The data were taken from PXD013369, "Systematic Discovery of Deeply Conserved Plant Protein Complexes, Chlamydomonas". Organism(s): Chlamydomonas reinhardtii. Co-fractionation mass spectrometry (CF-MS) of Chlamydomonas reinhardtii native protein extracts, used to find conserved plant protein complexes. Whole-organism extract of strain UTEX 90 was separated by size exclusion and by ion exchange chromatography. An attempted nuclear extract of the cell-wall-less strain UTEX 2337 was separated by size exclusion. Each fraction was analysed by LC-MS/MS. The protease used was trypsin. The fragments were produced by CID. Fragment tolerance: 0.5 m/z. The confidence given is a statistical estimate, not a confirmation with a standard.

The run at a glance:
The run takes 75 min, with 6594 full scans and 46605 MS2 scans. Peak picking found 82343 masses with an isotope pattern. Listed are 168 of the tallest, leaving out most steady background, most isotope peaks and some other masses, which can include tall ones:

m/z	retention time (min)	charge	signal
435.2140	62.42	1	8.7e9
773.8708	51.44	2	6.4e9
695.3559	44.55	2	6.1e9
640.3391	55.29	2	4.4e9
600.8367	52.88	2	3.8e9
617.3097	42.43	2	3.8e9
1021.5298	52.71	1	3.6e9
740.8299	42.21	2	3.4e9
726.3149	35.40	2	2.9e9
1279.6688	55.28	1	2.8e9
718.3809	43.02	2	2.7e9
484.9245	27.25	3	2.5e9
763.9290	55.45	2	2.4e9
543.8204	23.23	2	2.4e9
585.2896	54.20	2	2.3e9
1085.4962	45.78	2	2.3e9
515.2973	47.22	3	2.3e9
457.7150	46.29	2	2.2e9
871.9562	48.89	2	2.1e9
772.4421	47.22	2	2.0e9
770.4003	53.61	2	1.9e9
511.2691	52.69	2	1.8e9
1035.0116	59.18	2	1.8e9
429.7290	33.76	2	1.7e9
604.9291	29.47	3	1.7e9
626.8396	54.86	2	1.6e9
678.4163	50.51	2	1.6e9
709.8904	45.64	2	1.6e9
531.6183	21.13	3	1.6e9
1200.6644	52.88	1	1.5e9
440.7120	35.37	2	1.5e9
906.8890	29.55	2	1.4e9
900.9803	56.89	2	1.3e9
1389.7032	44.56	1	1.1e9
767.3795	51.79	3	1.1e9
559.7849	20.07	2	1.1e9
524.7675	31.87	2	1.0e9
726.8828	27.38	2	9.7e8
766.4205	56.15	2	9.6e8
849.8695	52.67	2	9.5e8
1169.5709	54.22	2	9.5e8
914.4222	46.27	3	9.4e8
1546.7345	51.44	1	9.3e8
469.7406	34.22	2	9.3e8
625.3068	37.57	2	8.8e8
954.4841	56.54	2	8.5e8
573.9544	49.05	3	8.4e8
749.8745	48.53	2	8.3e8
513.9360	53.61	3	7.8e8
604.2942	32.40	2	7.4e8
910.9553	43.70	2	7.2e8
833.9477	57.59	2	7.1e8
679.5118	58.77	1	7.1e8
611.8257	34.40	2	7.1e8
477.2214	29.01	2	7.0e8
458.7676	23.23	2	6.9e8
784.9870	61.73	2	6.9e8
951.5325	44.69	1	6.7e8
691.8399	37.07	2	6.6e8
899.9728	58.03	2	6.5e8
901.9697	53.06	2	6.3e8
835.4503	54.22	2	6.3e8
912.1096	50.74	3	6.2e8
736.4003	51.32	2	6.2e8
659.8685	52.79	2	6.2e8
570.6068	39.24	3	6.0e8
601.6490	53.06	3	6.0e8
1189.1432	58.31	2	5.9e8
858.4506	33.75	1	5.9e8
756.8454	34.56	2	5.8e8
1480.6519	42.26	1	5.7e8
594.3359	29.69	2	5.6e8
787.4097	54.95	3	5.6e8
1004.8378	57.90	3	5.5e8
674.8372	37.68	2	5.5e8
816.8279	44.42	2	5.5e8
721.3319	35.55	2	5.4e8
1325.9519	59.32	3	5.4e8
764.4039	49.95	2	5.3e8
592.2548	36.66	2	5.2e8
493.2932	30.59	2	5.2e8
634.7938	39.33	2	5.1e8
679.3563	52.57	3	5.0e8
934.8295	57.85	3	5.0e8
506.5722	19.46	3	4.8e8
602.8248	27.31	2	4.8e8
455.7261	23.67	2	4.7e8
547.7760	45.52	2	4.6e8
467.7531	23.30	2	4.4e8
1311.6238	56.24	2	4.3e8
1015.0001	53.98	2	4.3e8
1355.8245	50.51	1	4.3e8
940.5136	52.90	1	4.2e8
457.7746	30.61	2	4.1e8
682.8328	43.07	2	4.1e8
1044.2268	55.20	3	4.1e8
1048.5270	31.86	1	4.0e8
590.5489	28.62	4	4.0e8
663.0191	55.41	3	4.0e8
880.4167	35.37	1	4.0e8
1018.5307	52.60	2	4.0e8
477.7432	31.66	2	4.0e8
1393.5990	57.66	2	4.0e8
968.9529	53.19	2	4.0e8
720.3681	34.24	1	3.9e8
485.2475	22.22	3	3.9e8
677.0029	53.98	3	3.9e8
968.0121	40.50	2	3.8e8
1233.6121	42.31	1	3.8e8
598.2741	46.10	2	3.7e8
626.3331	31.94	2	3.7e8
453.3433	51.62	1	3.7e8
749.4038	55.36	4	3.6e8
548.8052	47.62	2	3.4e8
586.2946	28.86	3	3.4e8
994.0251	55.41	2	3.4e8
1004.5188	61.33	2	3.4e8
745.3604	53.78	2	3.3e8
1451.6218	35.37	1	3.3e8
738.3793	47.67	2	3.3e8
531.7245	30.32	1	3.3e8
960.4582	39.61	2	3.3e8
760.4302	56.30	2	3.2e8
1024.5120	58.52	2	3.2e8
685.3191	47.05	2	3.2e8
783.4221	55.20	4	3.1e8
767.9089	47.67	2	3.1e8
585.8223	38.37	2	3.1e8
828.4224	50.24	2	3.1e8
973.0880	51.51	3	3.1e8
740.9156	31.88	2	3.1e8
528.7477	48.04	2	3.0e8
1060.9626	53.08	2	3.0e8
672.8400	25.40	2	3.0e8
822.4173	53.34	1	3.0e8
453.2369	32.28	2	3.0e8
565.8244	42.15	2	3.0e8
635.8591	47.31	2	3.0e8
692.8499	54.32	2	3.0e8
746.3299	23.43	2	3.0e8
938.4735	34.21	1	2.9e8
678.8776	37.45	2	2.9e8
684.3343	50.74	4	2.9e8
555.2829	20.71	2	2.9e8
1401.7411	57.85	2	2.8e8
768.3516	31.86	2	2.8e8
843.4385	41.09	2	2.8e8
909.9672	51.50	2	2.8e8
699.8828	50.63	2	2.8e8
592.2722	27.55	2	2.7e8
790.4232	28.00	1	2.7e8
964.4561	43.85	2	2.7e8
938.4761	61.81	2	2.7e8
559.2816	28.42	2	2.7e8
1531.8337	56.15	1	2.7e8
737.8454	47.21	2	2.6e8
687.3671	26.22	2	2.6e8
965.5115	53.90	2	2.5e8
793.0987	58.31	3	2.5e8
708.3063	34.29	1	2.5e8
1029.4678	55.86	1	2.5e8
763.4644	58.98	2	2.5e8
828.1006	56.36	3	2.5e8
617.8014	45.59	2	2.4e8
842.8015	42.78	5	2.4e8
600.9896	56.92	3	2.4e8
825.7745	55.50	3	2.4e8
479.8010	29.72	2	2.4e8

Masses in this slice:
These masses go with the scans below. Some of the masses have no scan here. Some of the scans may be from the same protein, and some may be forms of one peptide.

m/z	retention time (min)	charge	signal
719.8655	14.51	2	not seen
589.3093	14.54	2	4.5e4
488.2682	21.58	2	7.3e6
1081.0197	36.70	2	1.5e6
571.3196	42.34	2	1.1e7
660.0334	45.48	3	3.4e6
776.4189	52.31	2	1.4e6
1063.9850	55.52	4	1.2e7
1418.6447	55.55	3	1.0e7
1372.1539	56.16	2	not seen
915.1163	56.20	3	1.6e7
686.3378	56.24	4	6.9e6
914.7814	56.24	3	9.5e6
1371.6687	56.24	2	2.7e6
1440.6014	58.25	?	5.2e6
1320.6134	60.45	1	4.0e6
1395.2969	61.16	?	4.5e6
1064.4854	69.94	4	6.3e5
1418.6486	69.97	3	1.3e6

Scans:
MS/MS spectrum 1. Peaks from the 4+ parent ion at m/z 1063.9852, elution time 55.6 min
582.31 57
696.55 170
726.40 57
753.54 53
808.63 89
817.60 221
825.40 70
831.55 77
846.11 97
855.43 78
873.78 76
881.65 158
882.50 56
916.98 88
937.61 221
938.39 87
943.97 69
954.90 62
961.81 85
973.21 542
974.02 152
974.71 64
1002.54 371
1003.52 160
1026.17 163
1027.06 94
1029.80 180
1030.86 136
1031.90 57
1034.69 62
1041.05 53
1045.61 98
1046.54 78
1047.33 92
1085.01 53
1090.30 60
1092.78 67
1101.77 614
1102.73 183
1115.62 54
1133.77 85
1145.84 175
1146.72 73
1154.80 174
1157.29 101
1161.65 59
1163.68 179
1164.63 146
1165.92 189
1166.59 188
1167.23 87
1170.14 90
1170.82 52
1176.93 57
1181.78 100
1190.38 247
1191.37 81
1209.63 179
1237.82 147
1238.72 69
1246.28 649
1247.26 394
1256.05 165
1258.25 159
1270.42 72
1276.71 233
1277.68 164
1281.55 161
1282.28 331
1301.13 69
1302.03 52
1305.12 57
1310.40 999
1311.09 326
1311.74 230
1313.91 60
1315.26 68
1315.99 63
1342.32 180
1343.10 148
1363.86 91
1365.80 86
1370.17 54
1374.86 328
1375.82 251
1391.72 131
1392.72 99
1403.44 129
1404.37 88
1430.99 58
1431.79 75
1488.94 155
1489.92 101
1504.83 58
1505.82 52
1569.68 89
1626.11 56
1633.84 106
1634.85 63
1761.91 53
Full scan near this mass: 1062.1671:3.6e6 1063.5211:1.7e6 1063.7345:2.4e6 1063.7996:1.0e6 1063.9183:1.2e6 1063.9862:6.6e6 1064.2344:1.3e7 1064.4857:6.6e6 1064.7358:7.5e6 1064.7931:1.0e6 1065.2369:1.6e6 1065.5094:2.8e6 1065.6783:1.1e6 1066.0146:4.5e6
Rank 1: NLLEIAHENEIDLEGAC[Carbamidomethyl]EGSLAC[Carbamidomethyl]STC[Carbamidomethyl]HLIFEDEATYK selected as M+1, secure, 98%
Peak annotations: 726.40 y6 | 855.43 y7 | 1002.54 y8 | 1115.62 y9 | 1365.80 y11 | 937.61 y15++ | 973.21 y16++ | 1029.80 y17++ | 1101.77 y19++ | 1246.28 y21++ | 1310.40 y23++ | 1374.86 y24++ | 916.98 y24+++ | 1488.94 y26++ | 1034.69 b9 | 1163.68 b10 | 1276.71 b11 | 1391.72 b12 | 696.55 b12++ | 1504.83 b13 | 1633.84 b14 | 817.60 b14++ | 846.11 b15++ | 1761.91 b16 | 881.65 b16++ | 961.81 b17++ | 1026.17 b18++ | 1190.38 b22++ | 1270.42 b23++ | 1313.91 b24++ | 1569.68 b28++ | 1626.11 b29++ | 1045.61 b19-H2O++ | 1154.80 b21++ or y30+++ | 1281.55 y22++ or b34+++ | 1003.52 y8 iso1 | 1164.63 b10 iso1 | 1277.68 b11 iso1 | 1392.72 b12 iso1 | 1505.82 b13 iso1 | 1634.85 b14 iso1

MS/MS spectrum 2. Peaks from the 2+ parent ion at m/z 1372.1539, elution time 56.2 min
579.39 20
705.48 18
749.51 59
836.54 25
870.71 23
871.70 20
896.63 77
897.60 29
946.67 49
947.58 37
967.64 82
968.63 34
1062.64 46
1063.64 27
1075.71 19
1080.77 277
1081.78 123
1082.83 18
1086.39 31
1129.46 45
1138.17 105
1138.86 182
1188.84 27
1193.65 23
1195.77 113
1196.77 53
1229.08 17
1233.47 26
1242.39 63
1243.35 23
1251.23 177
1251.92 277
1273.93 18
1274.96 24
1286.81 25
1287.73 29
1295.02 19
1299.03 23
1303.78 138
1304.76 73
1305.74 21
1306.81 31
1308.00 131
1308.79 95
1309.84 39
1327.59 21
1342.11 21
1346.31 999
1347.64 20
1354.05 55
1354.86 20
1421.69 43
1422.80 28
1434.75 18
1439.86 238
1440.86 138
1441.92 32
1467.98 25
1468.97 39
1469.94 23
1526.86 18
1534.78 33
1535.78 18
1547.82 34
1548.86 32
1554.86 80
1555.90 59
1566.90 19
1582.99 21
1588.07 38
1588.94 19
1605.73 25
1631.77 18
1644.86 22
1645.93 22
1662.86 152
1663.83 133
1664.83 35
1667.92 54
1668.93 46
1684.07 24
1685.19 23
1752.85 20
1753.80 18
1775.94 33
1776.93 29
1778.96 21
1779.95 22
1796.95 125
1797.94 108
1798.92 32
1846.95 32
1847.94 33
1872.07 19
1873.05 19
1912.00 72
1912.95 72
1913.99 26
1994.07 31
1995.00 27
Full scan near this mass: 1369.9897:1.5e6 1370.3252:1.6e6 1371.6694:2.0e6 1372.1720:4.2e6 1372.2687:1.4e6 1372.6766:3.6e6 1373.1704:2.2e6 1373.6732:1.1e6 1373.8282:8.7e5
Rank 1: KLPEPHEDELDMLDLAFGLTDTSR selected as M+1, probable, 90%
Peak annotations: 579.39 y5 | 749.51 y7 | 896.63 y8 | 967.64 y9 | 1080.77 y10 | 1195.77 y11 | 1308.79 y12 | 1439.86 y13 | 1554.86 y14 | 1667.92 y15 | 1796.95 y16 | 1912.00 y17 | 1138.17 y20++ | 1251.23 y22++ | 1308.00 y23++ | 946.67 b8 | 1188.84 b10 | 1303.78 b11 | 1434.75 b12 | 1547.82 b13 | 1662.86 b14 | 1775.94 b15 | 1846.95 b16 | 1994.07 b17 | 1062.64 y10-H2O | 1778.96 y16-H2O | 1286.81 b11-NH3 | 1644.86 b14-H2O | 897.60 y8 iso1 | 947.58 b8 iso1 | 968.63 y9 iso1 | 1081.78 y10 iso1 | 1196.77 y11 iso1 | 1304.76 b11 iso1 | 1309.84 y12 iso1 | 1440.86 y13 iso1 | 1548.86 b13 iso1 | 1555.90 y14 iso1 | 1663.83 b14 iso1 | 1668.93 y15 iso1 | 1776.93 b15 iso1 | 1797.94 y16 iso1 | 1847.94 b16 iso1 | 1912.95 y17 iso1 | 1995.00 b17 iso1

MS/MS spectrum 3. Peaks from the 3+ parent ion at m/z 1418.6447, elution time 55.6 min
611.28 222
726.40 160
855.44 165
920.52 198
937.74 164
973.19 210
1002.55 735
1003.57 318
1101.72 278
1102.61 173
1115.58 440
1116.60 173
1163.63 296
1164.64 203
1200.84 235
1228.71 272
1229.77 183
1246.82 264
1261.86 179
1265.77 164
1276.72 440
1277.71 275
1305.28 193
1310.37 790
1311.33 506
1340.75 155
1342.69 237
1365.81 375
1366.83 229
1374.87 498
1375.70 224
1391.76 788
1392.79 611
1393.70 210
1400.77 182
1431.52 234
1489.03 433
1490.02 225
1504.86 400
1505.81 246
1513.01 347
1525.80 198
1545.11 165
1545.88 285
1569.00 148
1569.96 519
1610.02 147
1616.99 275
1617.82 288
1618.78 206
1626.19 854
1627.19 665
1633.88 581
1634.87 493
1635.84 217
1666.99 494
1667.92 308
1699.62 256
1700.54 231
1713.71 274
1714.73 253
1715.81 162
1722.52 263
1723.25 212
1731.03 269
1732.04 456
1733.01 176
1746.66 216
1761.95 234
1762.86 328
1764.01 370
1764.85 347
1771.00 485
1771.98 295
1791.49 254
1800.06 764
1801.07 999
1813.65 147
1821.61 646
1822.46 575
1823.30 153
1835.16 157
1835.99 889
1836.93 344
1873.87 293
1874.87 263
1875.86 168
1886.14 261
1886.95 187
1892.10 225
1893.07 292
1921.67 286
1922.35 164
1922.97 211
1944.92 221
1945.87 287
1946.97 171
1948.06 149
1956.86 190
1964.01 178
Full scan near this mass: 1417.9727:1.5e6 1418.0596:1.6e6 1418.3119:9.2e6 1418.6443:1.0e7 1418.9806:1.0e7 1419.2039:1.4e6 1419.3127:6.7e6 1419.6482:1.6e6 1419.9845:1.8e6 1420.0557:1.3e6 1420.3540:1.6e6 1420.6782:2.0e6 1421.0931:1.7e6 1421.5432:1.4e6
Rank 1: NLLEIAHEN[Deamidated]EIDLEGAC[Carbamidomethyl]EGSLAC[Carbamidomethyl]STC[Carbamidomethyl]HLIFEDEATYK selected as M+1, favoured, 70%; or NLLEIAHENEIDLEGAC[Carbamidomethyl]EGSLAC[Carbamidomethyl]STC[Carbamidomethyl]HLIFEDEATYK selected as M+2, outside chance, 15%
The extra dalton could be deamidation or an isotope peak.
Peak annotations for the first candidate: 611.28 y5 | 726.40 y6 | 855.44 y7 | 1002.55 y8 | 1115.58 y9 | 1228.71 y10 | 1365.81 y11 | 1525.80 y12 | 1873.87 y15 | 937.74 y15++ | 1944.92 y16 | 973.19 y16++ | 1101.72 y19++ | 1310.37 y23++ | 1374.87 y24++ | 1431.52 y25++ | 1489.03 y26++ | 1610.02 y28++ | 1732.04 y30++ | 1835.99 y32++ | 1956.86 y34++ | 920.52 b8 | 1762.86 b16 | 1922.97 b17 | 1513.01 b27++ | 1569.96 b28++ | 1626.19 b29++ | 1791.49 y31-H2O++ | 1305.28 b24-H2O++ or y34+++ | 1003.57 y8 iso1 | 1116.60 y9 iso1 | 1229.77 y10 iso1 | 1366.83 y11 iso1 | 1764.01 b16 iso1 | 1874.87 y15 iso1 | 1945.87 y16 iso1

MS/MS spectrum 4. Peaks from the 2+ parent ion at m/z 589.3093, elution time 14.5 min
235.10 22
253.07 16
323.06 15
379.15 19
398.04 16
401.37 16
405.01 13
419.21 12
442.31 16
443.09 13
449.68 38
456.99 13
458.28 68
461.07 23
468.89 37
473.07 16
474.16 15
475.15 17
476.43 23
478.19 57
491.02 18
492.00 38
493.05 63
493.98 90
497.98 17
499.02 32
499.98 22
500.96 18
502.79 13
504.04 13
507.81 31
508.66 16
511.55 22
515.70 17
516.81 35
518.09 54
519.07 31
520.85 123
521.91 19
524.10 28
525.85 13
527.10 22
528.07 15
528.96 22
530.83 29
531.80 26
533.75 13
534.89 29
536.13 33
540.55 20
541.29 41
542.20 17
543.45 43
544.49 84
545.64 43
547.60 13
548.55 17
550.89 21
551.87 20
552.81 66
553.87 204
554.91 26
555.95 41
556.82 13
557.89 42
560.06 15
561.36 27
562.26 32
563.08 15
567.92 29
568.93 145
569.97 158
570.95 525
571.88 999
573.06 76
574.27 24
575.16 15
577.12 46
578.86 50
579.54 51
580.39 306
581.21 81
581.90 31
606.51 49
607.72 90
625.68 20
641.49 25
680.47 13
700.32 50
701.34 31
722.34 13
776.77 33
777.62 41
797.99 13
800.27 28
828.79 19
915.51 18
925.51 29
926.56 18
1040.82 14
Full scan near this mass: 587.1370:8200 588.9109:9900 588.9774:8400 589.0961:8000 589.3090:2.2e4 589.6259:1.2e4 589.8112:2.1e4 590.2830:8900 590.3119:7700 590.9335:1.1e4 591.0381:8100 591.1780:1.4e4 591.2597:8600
Rank 1: YVDGHKPKPH, secure, 98%
Peak annotations: 478.19 y4 | 800.27 y7 | 571.88 b5 | 700.32 b6 | 925.51 b8 | 580.39 precursor-H2O++ | 573.06 b5 iso1 | 926.56 b8 iso1

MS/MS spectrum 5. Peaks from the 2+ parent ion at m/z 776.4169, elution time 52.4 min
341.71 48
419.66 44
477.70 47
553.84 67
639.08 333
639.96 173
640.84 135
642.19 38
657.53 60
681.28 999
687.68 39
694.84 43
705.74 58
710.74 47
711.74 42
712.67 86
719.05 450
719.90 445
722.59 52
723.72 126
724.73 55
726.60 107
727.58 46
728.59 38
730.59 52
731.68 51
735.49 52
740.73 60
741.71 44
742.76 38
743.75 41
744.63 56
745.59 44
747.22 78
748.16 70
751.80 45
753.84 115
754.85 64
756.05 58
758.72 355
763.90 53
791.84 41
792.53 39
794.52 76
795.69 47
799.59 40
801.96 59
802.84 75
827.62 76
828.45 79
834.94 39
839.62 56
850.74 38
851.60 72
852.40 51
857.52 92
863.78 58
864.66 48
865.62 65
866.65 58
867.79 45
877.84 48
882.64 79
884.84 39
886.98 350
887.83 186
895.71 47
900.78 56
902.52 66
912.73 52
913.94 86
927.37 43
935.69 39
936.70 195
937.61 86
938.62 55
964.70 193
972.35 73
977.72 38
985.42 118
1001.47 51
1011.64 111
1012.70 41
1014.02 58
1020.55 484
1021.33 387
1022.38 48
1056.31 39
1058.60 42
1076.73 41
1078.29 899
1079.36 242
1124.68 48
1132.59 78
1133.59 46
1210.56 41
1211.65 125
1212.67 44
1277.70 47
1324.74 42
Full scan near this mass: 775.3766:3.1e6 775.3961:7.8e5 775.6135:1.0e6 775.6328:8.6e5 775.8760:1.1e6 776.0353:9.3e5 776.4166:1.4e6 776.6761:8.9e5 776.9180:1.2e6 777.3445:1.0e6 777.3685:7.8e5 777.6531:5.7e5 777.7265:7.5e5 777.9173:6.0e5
Rank 1: LNLSLEELYAGTTK, probable, 90%
Peak annotations: 882.64 y8 | 1011.64 y9 | 1124.68 y10 | 1211.65 y11 | 1324.74 y12 | 799.59 b7 | 735.49 y7-H2O | 1058.60 b9-NH3 | 1012.70 y9 iso1 | 1212.67 y11 iso1

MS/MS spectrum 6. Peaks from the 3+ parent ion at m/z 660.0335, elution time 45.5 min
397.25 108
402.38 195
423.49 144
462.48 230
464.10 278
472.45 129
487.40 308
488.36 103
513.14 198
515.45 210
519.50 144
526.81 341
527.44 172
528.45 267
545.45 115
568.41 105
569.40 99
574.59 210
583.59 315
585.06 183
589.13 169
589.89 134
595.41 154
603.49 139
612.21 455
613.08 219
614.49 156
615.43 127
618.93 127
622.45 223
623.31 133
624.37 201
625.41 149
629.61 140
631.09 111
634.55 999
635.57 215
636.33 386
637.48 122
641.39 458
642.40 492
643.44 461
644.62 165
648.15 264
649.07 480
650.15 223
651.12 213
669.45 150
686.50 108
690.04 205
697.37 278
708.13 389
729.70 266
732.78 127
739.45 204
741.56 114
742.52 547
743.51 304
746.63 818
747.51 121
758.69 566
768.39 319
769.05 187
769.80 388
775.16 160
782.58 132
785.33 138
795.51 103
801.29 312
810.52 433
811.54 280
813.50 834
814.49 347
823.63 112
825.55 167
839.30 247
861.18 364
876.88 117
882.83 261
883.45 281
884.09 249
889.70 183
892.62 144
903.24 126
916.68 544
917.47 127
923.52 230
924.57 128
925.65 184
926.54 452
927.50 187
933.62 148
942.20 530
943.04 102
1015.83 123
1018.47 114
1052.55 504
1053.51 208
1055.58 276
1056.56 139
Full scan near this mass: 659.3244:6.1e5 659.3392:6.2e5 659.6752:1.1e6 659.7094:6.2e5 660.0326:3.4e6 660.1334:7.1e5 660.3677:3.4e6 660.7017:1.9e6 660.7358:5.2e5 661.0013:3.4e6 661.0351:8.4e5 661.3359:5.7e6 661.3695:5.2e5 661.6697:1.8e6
Rank 1: GRPQEEILEIAVRPGWK, secure, 99%
Peak annotations: 487.40 y4 | 643.44 y5 | 742.52 y6 | 813.50 y7 | 926.54 y8 | 464.10 y8++ | 1055.58 y9 | 528.45 y9++ | 585.06 y10++ | 568.41 b5 | 697.37 b6 | 810.52 b7 | 923.52 b8 | 462.48 b8++ | 1052.55 b9 | 526.81 b9++ | 583.59 b10++ | 618.93 b11++ | 746.63 b13++ | 823.63 b15++ | 916.68 b16++ | 641.39 y11++ or y16+++ | 488.36 y4 iso1 | 644.62 y5 iso1 | 743.51 y6 iso1 | 811.54 b7 iso1 | 814.49 y7 iso1 | 924.57 b8 iso1 | 927.50 y8 iso1 | 1053.51 b9 iso1 | 1056.56 y9 iso1

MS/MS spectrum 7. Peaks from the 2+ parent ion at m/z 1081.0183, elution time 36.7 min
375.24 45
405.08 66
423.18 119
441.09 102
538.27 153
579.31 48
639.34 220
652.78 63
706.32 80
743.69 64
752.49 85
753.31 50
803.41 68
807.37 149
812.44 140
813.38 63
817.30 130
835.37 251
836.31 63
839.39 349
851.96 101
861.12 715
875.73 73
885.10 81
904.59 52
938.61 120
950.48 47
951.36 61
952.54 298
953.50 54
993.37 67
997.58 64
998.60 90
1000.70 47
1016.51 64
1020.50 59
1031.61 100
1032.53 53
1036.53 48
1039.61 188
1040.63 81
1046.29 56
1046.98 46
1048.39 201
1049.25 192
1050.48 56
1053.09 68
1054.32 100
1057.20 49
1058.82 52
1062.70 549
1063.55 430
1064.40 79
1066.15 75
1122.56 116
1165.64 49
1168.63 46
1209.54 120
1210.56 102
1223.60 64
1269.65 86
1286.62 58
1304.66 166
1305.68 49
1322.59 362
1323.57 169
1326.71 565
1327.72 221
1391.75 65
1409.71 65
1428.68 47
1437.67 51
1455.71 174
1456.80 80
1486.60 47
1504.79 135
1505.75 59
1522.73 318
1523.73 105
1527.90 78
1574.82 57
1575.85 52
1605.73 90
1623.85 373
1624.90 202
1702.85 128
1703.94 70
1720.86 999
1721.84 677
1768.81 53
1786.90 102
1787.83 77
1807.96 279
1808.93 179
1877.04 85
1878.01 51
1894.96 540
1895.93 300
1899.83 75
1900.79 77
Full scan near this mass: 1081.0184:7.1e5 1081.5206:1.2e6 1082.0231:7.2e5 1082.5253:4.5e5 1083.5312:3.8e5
Rank 1: HESSPPAEGTETVSITYIDK, secure, 99%
Peak annotations: 375.24 y3 | 639.34 y5 | 752.49 y6 | 839.39 y7 | 938.61 y8 | 1039.61 y9 | 1168.63 y10 | 1269.65 y11 | 1326.71 y12 | 1455.71 y13 | 1623.85 y15 | 1720.86 y16 | 861.12 y16++ | 1807.96 y17 | 904.59 y17++ | 1894.96 y18 | 441.09 b4 | 706.32 b7 | 835.37 b8 | 993.37 b10 | 1122.56 b11 | 1223.60 b12 | 1322.59 b13 | 1409.71 b14 | 1522.73 b15 | 1786.90 b17 | 1899.83 b18 | 950.48 b18++ | 1437.67 y13-H2O | 1702.85 y16-H2O | 851.96 y16-H2O++ | 1877.04 y18-H2O | 423.18 b4-H2O | 817.30 b8-H2O | 1304.66 b13-H2O | 1391.75 b14-H2O | 1504.79 b15-H2O | 1605.73 b16-H2O | 1768.81 b17-H2O | 807.37 a8 | 538.27 b5 or y4 | 812.44 y15++ or b16++ | 753.31 y6 iso1 | 836.31 b8 iso1 | 1040.63 y9 iso1 | 1305.68 b13-H2O iso1 | 1323.57 b13 iso1 | 1327.72 y12 iso1 | 1456.80 y13 iso1 | 1523.73 b15 iso1 | 1624.90 y15 iso1 | 1721.84 y16 iso1 | 1787.83 b17 iso1 | 1808.93 y17 iso1 | 1895.93 y18 iso1 | 1900.79 b18 iso1

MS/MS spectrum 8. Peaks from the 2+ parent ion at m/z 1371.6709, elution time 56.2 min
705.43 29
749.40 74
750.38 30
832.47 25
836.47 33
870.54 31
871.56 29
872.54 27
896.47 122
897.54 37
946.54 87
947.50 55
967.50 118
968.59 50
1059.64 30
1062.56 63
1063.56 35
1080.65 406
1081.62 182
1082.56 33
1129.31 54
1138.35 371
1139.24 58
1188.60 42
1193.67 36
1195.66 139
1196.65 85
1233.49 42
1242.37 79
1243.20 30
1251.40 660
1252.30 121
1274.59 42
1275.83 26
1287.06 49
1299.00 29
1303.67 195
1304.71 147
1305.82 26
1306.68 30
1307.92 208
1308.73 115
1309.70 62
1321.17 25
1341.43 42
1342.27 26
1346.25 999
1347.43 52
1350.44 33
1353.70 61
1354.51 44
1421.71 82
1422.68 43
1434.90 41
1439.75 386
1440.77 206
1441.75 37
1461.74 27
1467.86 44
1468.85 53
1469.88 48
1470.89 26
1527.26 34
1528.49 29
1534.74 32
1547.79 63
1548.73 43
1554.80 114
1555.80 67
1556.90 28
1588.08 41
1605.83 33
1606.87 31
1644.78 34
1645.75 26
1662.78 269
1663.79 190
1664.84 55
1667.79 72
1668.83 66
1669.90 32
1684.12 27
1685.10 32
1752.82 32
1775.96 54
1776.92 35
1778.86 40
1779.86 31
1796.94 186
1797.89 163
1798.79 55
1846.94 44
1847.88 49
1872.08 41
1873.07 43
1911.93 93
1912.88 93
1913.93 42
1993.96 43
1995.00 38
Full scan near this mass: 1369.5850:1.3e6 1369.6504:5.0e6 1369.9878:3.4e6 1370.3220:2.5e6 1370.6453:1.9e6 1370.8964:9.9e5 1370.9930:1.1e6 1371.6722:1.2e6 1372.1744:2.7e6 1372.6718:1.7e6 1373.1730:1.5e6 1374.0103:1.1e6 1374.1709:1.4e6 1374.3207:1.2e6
Rank 1: KLPEPHEDELDMLDLAFGLTDTSR, secure, 99%
Peak annotations: 749.40 y7 | 896.47 y8 | 967.50 y9 | 1080.65 y10 | 1195.66 y11 | 1308.73 y12 | 1439.75 y13 | 1554.80 y14 | 1667.79 y15 | 1796.94 y16 | 1911.93 y17 | 1138.35 y20++ | 1251.40 y22++ | 1307.92 y23++ | 946.54 b8 | 1188.60 b10 | 1303.67 b11 | 1547.79 b13 | 1662.78 b14 | 1775.96 b15 | 1846.94 b16 | 1993.96 b17 | 1062.56 y10-H2O | 1421.71 y13-H2O | 1778.86 y16-H2O | 1644.78 b14-H2O | 750.38 y7 iso1 | 897.54 y8 iso1 | 947.50 b8 iso1 | 968.59 y9 iso1 | 1081.62 y10 iso1 | 1196.65 y11 iso1 | 1304.71 b11 iso1 | 1309.70 y12 iso1 | 1440.77 y13 iso1 | 1548.73 b13 iso1 | 1555.80 y14 iso1 | 1663.79 b14 iso1 | 1668.83 y15 iso1 | 1776.92 b15 iso1 | 1797.89 y16 iso1 | 1847.88 b16 iso1 | 1912.88 y17 iso1 | 1995.00 b17 iso1

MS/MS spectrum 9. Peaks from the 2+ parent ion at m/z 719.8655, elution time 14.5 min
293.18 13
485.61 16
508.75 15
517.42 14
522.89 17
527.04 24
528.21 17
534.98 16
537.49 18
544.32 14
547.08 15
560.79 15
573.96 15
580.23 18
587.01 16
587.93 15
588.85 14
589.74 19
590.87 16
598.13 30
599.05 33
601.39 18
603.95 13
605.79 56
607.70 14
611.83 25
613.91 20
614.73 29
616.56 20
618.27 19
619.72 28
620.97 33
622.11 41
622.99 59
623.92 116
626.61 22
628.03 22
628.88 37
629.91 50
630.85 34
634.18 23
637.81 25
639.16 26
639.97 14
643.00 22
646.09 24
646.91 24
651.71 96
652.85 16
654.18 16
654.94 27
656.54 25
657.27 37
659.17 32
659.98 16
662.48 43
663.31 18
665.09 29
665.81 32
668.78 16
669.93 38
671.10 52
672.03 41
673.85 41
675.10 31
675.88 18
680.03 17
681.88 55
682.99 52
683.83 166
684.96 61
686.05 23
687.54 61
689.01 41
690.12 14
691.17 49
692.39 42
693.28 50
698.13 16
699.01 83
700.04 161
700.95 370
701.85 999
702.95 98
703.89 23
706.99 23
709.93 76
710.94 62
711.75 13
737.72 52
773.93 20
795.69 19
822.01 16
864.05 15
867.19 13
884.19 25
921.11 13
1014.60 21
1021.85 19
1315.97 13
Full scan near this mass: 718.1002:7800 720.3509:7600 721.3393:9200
Rank 1: NFYVDGHKPKPH, uncertain, 60%
Peak annotations: 1014.60 y9 | 639.16 b5 | 622.11 b5-NH3 | 639.97 b5 iso1

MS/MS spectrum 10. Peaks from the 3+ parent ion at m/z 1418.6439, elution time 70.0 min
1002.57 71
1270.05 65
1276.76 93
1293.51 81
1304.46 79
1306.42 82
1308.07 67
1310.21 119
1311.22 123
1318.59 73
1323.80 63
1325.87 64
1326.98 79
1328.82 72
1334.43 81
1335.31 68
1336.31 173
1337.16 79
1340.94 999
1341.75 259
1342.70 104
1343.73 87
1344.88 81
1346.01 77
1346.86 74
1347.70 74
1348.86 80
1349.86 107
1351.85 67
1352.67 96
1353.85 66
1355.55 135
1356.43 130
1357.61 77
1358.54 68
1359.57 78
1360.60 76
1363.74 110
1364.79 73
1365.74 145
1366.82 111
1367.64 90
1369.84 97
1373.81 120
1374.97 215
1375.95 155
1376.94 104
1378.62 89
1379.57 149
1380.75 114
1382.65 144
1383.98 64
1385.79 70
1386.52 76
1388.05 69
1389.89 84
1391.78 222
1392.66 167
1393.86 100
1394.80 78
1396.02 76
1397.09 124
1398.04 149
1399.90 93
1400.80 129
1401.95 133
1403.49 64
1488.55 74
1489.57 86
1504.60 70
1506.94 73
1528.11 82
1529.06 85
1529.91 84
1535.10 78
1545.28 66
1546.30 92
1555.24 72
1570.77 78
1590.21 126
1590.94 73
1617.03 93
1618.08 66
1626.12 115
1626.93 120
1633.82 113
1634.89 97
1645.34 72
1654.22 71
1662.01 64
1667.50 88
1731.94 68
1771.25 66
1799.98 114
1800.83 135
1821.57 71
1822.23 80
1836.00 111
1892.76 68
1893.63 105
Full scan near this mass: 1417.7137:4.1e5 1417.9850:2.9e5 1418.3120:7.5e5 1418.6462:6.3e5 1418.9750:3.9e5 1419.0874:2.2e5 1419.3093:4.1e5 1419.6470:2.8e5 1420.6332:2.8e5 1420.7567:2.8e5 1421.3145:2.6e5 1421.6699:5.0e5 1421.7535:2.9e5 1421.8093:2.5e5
Rank 1: NLLEIAHENEIDLEGAC[Carbamidomethyl]EGSLAC[Carbamidomethyl]STC[Carbamidomethyl]HLIFEDEATYK selected as M+2, favoured, 70%; or NLLEIAHEN[Deamidated]EIDLEGAC[Carbamidomethyl]EGSLAC[Carbamidomethyl]STC[Carbamidomethyl]HLIFEDEATYK selected as M+1, outside chance, 10%
The extra dalton could be deamidation or an isotope peak.
Peak annotations for the first candidate: 1002.57 y8 | 1365.74 y11 | 1310.21 y23++ | 1374.97 y24++ | 1545.28 y27++ | 1799.98 y31++ | 1276.76 b11 | 1391.78 b12 | 1633.82 b14 | 1626.12 b29++ | 1821.57 b32++ | 1347.70 y11-H2O | 1373.81 b12-H2O | 1366.82 y11 iso1 | 1392.66 b12 iso1 | 1634.89 b14 iso1

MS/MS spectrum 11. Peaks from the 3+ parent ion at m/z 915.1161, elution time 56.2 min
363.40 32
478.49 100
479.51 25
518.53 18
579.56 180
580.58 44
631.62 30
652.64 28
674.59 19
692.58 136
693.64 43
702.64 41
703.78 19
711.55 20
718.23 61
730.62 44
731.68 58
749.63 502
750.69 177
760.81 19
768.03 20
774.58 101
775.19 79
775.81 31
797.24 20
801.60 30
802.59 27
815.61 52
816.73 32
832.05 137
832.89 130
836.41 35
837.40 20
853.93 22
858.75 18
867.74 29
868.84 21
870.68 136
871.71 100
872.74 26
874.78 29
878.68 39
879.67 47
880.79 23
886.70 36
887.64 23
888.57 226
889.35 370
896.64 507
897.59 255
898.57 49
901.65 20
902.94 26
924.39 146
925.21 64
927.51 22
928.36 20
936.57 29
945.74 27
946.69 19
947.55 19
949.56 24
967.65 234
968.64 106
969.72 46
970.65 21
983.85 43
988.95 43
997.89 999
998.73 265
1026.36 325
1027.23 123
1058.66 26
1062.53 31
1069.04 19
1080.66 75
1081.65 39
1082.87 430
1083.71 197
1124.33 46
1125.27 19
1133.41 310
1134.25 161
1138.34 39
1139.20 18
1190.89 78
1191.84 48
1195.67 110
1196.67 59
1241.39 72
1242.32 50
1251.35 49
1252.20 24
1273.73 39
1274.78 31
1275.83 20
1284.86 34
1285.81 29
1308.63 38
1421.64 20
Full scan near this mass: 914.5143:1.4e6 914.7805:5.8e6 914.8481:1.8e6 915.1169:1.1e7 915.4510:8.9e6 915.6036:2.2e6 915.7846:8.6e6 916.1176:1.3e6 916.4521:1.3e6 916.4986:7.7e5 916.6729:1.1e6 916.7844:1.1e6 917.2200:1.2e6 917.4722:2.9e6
Rank 1: KLPEPHEDELDMLDLAFGLTDTSR selected as M+1, secure, 99%
Peak annotations: 363.40 y3 | 478.49 y4 | 579.56 y5 | 692.58 y6 | 749.63 y7 | 896.64 y8 | 967.65 y9 | 1195.67 y11 | 1138.34 y20++ | 1251.35 y22++ | 702.64 b6 | 718.23 b12++ | 774.58 b13++ | 832.05 b14++ | 888.57 b15++ | 924.39 b16++ | 997.89 b17++ | 1026.36 b18++ | 1082.87 b19++ | 1133.41 b20++ | 1190.89 b21++ | 1241.39 b22++ | 1284.86 b23++ | 878.68 y8-H2O | 1058.66 b9-NH3 | 479.51 y4 iso1 | 580.58 y5 iso1 | 693.64 y6 iso1 | 703.78 b6 iso1 | 750.69 y7 iso1 | 897.59 y8 iso1 | 968.64 y9 iso1 | 1196.67 y11 iso1

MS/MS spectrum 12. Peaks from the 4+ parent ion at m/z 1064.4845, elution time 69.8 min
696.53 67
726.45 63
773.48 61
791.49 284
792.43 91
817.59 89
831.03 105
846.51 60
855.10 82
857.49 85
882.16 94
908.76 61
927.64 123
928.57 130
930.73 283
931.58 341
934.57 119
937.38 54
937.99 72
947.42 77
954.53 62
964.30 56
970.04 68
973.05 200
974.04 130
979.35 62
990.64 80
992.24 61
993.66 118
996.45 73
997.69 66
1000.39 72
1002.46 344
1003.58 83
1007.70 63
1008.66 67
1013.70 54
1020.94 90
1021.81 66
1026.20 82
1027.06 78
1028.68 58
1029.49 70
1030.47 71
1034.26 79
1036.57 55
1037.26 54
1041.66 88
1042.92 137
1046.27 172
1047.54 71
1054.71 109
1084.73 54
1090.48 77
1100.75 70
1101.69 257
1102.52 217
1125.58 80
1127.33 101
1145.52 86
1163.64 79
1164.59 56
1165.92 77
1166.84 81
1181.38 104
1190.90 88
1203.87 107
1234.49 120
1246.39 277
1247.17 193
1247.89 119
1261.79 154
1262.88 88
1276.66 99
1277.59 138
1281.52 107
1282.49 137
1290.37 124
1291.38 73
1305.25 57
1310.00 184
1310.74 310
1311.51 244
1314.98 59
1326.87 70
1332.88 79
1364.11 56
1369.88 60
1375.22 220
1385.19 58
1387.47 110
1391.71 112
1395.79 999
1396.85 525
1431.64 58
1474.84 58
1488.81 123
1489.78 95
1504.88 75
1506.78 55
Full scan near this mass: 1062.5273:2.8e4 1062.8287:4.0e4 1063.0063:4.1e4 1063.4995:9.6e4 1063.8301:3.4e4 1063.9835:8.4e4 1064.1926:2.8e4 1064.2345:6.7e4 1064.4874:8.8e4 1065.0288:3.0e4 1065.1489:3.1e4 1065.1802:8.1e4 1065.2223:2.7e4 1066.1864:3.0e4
Rank 1: NLLEIAHENEIDLEGAC[Carbamidomethyl]EGSLAC[Carbamidomethyl]STC[Carbamidomethyl]HLIFEDEATYK selected as M+3, favoured, 70%; or N[Deamidated]LLEIAHENEIDLEGAC[Carbamidomethyl]EGSLAC[Carbamidomethyl]STC[Carbamidomethyl]HLIFEDEATYK selected as M+2, outside chance, 15%; or NLLEIAHEN[Deamidated]EIDLEGAC[Carbamidomethyl]EGSLAC[Carbamidomethyl]STC[Carbamidomethyl]HLIFEDEATYK selected as M+2, outside chance, 15%
The extra dalton could be deamidation or an isotope peak.
Peak annotations for the first candidate: 726.45 y6 | 1002.46 y8 | 857.49 y14++ | 973.05 y16++ | 1101.69 y19++ | 1246.39 y21++ | 1310.00 y23++ | 1488.81 y26++ | 791.49 b7 | 1163.64 b10 | 1276.66 b11 | 1391.71 b12 | 1504.88 b13 | 817.59 b14++ | 1026.20 b18++ | 1054.71 b19++ | 1364.11 b25++ | 773.48 b7-H2O | 1145.52 b10-H2O or b21-H2O++ | 1281.52 y22++ or b34+++ | 792.43 b7 iso1 | 1003.58 y8 iso1 | 1164.59 b10 iso1

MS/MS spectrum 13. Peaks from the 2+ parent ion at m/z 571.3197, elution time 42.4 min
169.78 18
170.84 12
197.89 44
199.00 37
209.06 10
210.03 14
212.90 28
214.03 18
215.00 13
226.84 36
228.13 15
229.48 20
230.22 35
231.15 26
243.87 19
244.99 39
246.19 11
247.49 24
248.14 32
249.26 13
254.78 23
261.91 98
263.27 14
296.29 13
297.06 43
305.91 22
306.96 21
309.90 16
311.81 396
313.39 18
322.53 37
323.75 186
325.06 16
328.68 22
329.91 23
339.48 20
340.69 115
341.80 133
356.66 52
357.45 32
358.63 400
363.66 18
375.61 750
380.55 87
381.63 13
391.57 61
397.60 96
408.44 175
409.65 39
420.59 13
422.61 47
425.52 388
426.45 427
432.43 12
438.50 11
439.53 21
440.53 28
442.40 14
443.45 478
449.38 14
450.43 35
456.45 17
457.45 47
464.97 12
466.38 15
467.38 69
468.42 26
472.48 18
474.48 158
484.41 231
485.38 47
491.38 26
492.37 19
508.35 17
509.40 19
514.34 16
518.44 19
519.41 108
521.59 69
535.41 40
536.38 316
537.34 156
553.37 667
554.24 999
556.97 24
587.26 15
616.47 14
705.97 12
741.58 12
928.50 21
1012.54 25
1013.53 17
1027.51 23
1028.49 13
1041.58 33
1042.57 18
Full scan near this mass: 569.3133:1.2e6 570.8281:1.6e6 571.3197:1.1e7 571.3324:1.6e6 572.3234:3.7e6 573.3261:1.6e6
Rank 1: none found

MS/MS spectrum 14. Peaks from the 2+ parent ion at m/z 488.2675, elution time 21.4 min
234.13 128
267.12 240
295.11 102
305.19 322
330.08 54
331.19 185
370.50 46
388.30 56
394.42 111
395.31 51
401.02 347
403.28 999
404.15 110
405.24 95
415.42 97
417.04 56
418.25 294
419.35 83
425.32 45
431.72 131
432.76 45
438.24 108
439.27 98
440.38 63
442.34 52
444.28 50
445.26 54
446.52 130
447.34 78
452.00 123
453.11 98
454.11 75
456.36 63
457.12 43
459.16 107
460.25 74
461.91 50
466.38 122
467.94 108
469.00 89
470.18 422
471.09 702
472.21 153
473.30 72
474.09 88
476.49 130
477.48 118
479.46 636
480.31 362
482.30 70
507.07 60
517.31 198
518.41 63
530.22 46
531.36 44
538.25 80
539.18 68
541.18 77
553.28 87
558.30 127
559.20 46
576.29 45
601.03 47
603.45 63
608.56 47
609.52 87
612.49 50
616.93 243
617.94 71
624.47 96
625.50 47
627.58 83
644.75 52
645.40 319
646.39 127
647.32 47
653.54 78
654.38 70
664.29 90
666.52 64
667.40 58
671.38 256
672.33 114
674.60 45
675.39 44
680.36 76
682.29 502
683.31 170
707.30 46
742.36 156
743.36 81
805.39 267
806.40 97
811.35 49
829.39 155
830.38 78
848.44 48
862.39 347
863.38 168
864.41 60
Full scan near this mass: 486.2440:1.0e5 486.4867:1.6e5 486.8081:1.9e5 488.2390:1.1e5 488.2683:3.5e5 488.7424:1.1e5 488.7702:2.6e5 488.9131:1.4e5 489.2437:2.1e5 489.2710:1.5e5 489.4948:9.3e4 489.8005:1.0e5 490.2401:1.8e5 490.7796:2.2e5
Rank 1: LGC[Carbamidomethyl]QVLASK, secure, 99%
Peak annotations: 234.13 y2 | 305.19 y3 | 418.25 y4 | 517.31 y5 | 645.40 y6 | 805.39 y7 | 403.28 y7++ | 862.39 y8 | 431.72 y8++ | 331.19 b3 | 459.16 b4 | 558.30 b5 | 671.38 b6 | 742.36 b7 | 829.39 b8 | 541.18 b5-NH3 | 811.35 b8-H2O | 479.46 precursor-H2O++ | 419.35 y4 iso1 | 518.41 y5 iso1 | 559.20 b5 iso1 | 646.39 y6 iso1 | 672.33 b6 iso1 | 743.36 b7 iso1 | 806.40 y7 iso1 | 830.38 b8 iso1 | 863.38 y8 iso1

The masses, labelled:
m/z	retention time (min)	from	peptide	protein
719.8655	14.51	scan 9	NFYVDGHKPKPH (uncertain)	2Fe-2S ferredoxin (A8JHR1), if the peptide is right
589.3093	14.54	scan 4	YVDGHKPKPH	2Fe-2S ferredoxin (A8JHR1)
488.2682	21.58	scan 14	LGC[Carbamidomethyl]QVLASK	2Fe-2S ferredoxin (A8JHR1)
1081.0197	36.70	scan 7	HESSPPAEGTETVSITYIDK	2Fe-2S ferredoxin (A8JHR1)
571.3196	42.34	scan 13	unassigned	-
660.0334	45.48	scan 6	GRPQEEILEIAVRPGWK	J domain-containing protein (A0A2K3D945)
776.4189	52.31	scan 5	LNLSLEELYAGTTK	J domain-containing protein (A0A2K3D945)
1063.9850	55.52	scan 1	NLLEIAHENEIDLEGAC[Carbamidomethyl]EGSLAC[Carbamidomethyl]STC[Carbamidomethyl]HLIFEDEATYK selected as M+1	2Fe-2S ferredoxin (A8JHR1)
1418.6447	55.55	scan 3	NLLEIAHEN[Deamidated]EIDLEGAC[Carbamidomethyl]EGSLAC[Carbamidomethyl]STC[Carbamidomethyl]HLIFEDEATYK selected as M+1 (uncertain)	2Fe-2S ferredoxin (A8JHR1)
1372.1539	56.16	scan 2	KLPEPHEDELDMLDLAFGLTDTSR selected as M+1	2Fe-2S ferredoxin (A8JHR1)
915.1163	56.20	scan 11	KLPEPHEDELDMLDLAFGLTDTSR selected as M+1	2Fe-2S ferredoxin (A8JHR1)
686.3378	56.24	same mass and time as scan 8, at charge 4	KLPEPHEDELDMLDLAFGLTDTSR	2Fe-2S ferredoxin (A8JHR1)
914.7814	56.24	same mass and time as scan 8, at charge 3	KLPEPHEDELDMLDLAFGLTDTSR	2Fe-2S ferredoxin (A8JHR1)
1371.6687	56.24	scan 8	KLPEPHEDELDMLDLAFGLTDTSR	2Fe-2S ferredoxin (A8JHR1)
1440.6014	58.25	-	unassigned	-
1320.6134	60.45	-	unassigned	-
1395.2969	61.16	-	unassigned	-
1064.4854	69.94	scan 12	NLLEIAHENEIDLEGAC[Carbamidomethyl]EGSLAC[Carbamidomethyl]STC[Carbamidomethyl]HLIFEDEATYK selected as M+3 (uncertain)	2Fe-2S ferredoxin (A8JHR1)
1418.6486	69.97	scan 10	NLLEIAHENEIDLEGAC[Carbamidomethyl]EGSLAC[Carbamidomethyl]STC[Carbamidomethyl]HLIFEDEATYK selected as M+2 (uncertain)	2Fe-2S ferredoxin (A8JHR1), if the peptide is right

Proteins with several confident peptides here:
- Scans 1, 2, 3, 4, 7, 8, 11, 12 and 14: 5 peptides of 2Fe-2S ferredoxin (CHLRE_12g559950v5, A8JHR1). These scans cover residues 43-62, 76-145 and 162-171 of its 171 residues. Scans 9 and 10 may belong here too.
- Scans 5 and 6: 2 peptides of J domain-containing protein (CHLRE_10g420100v5, A0A2K3D945). These scans cover residues 174-187 and 197-213 of its 341 residues.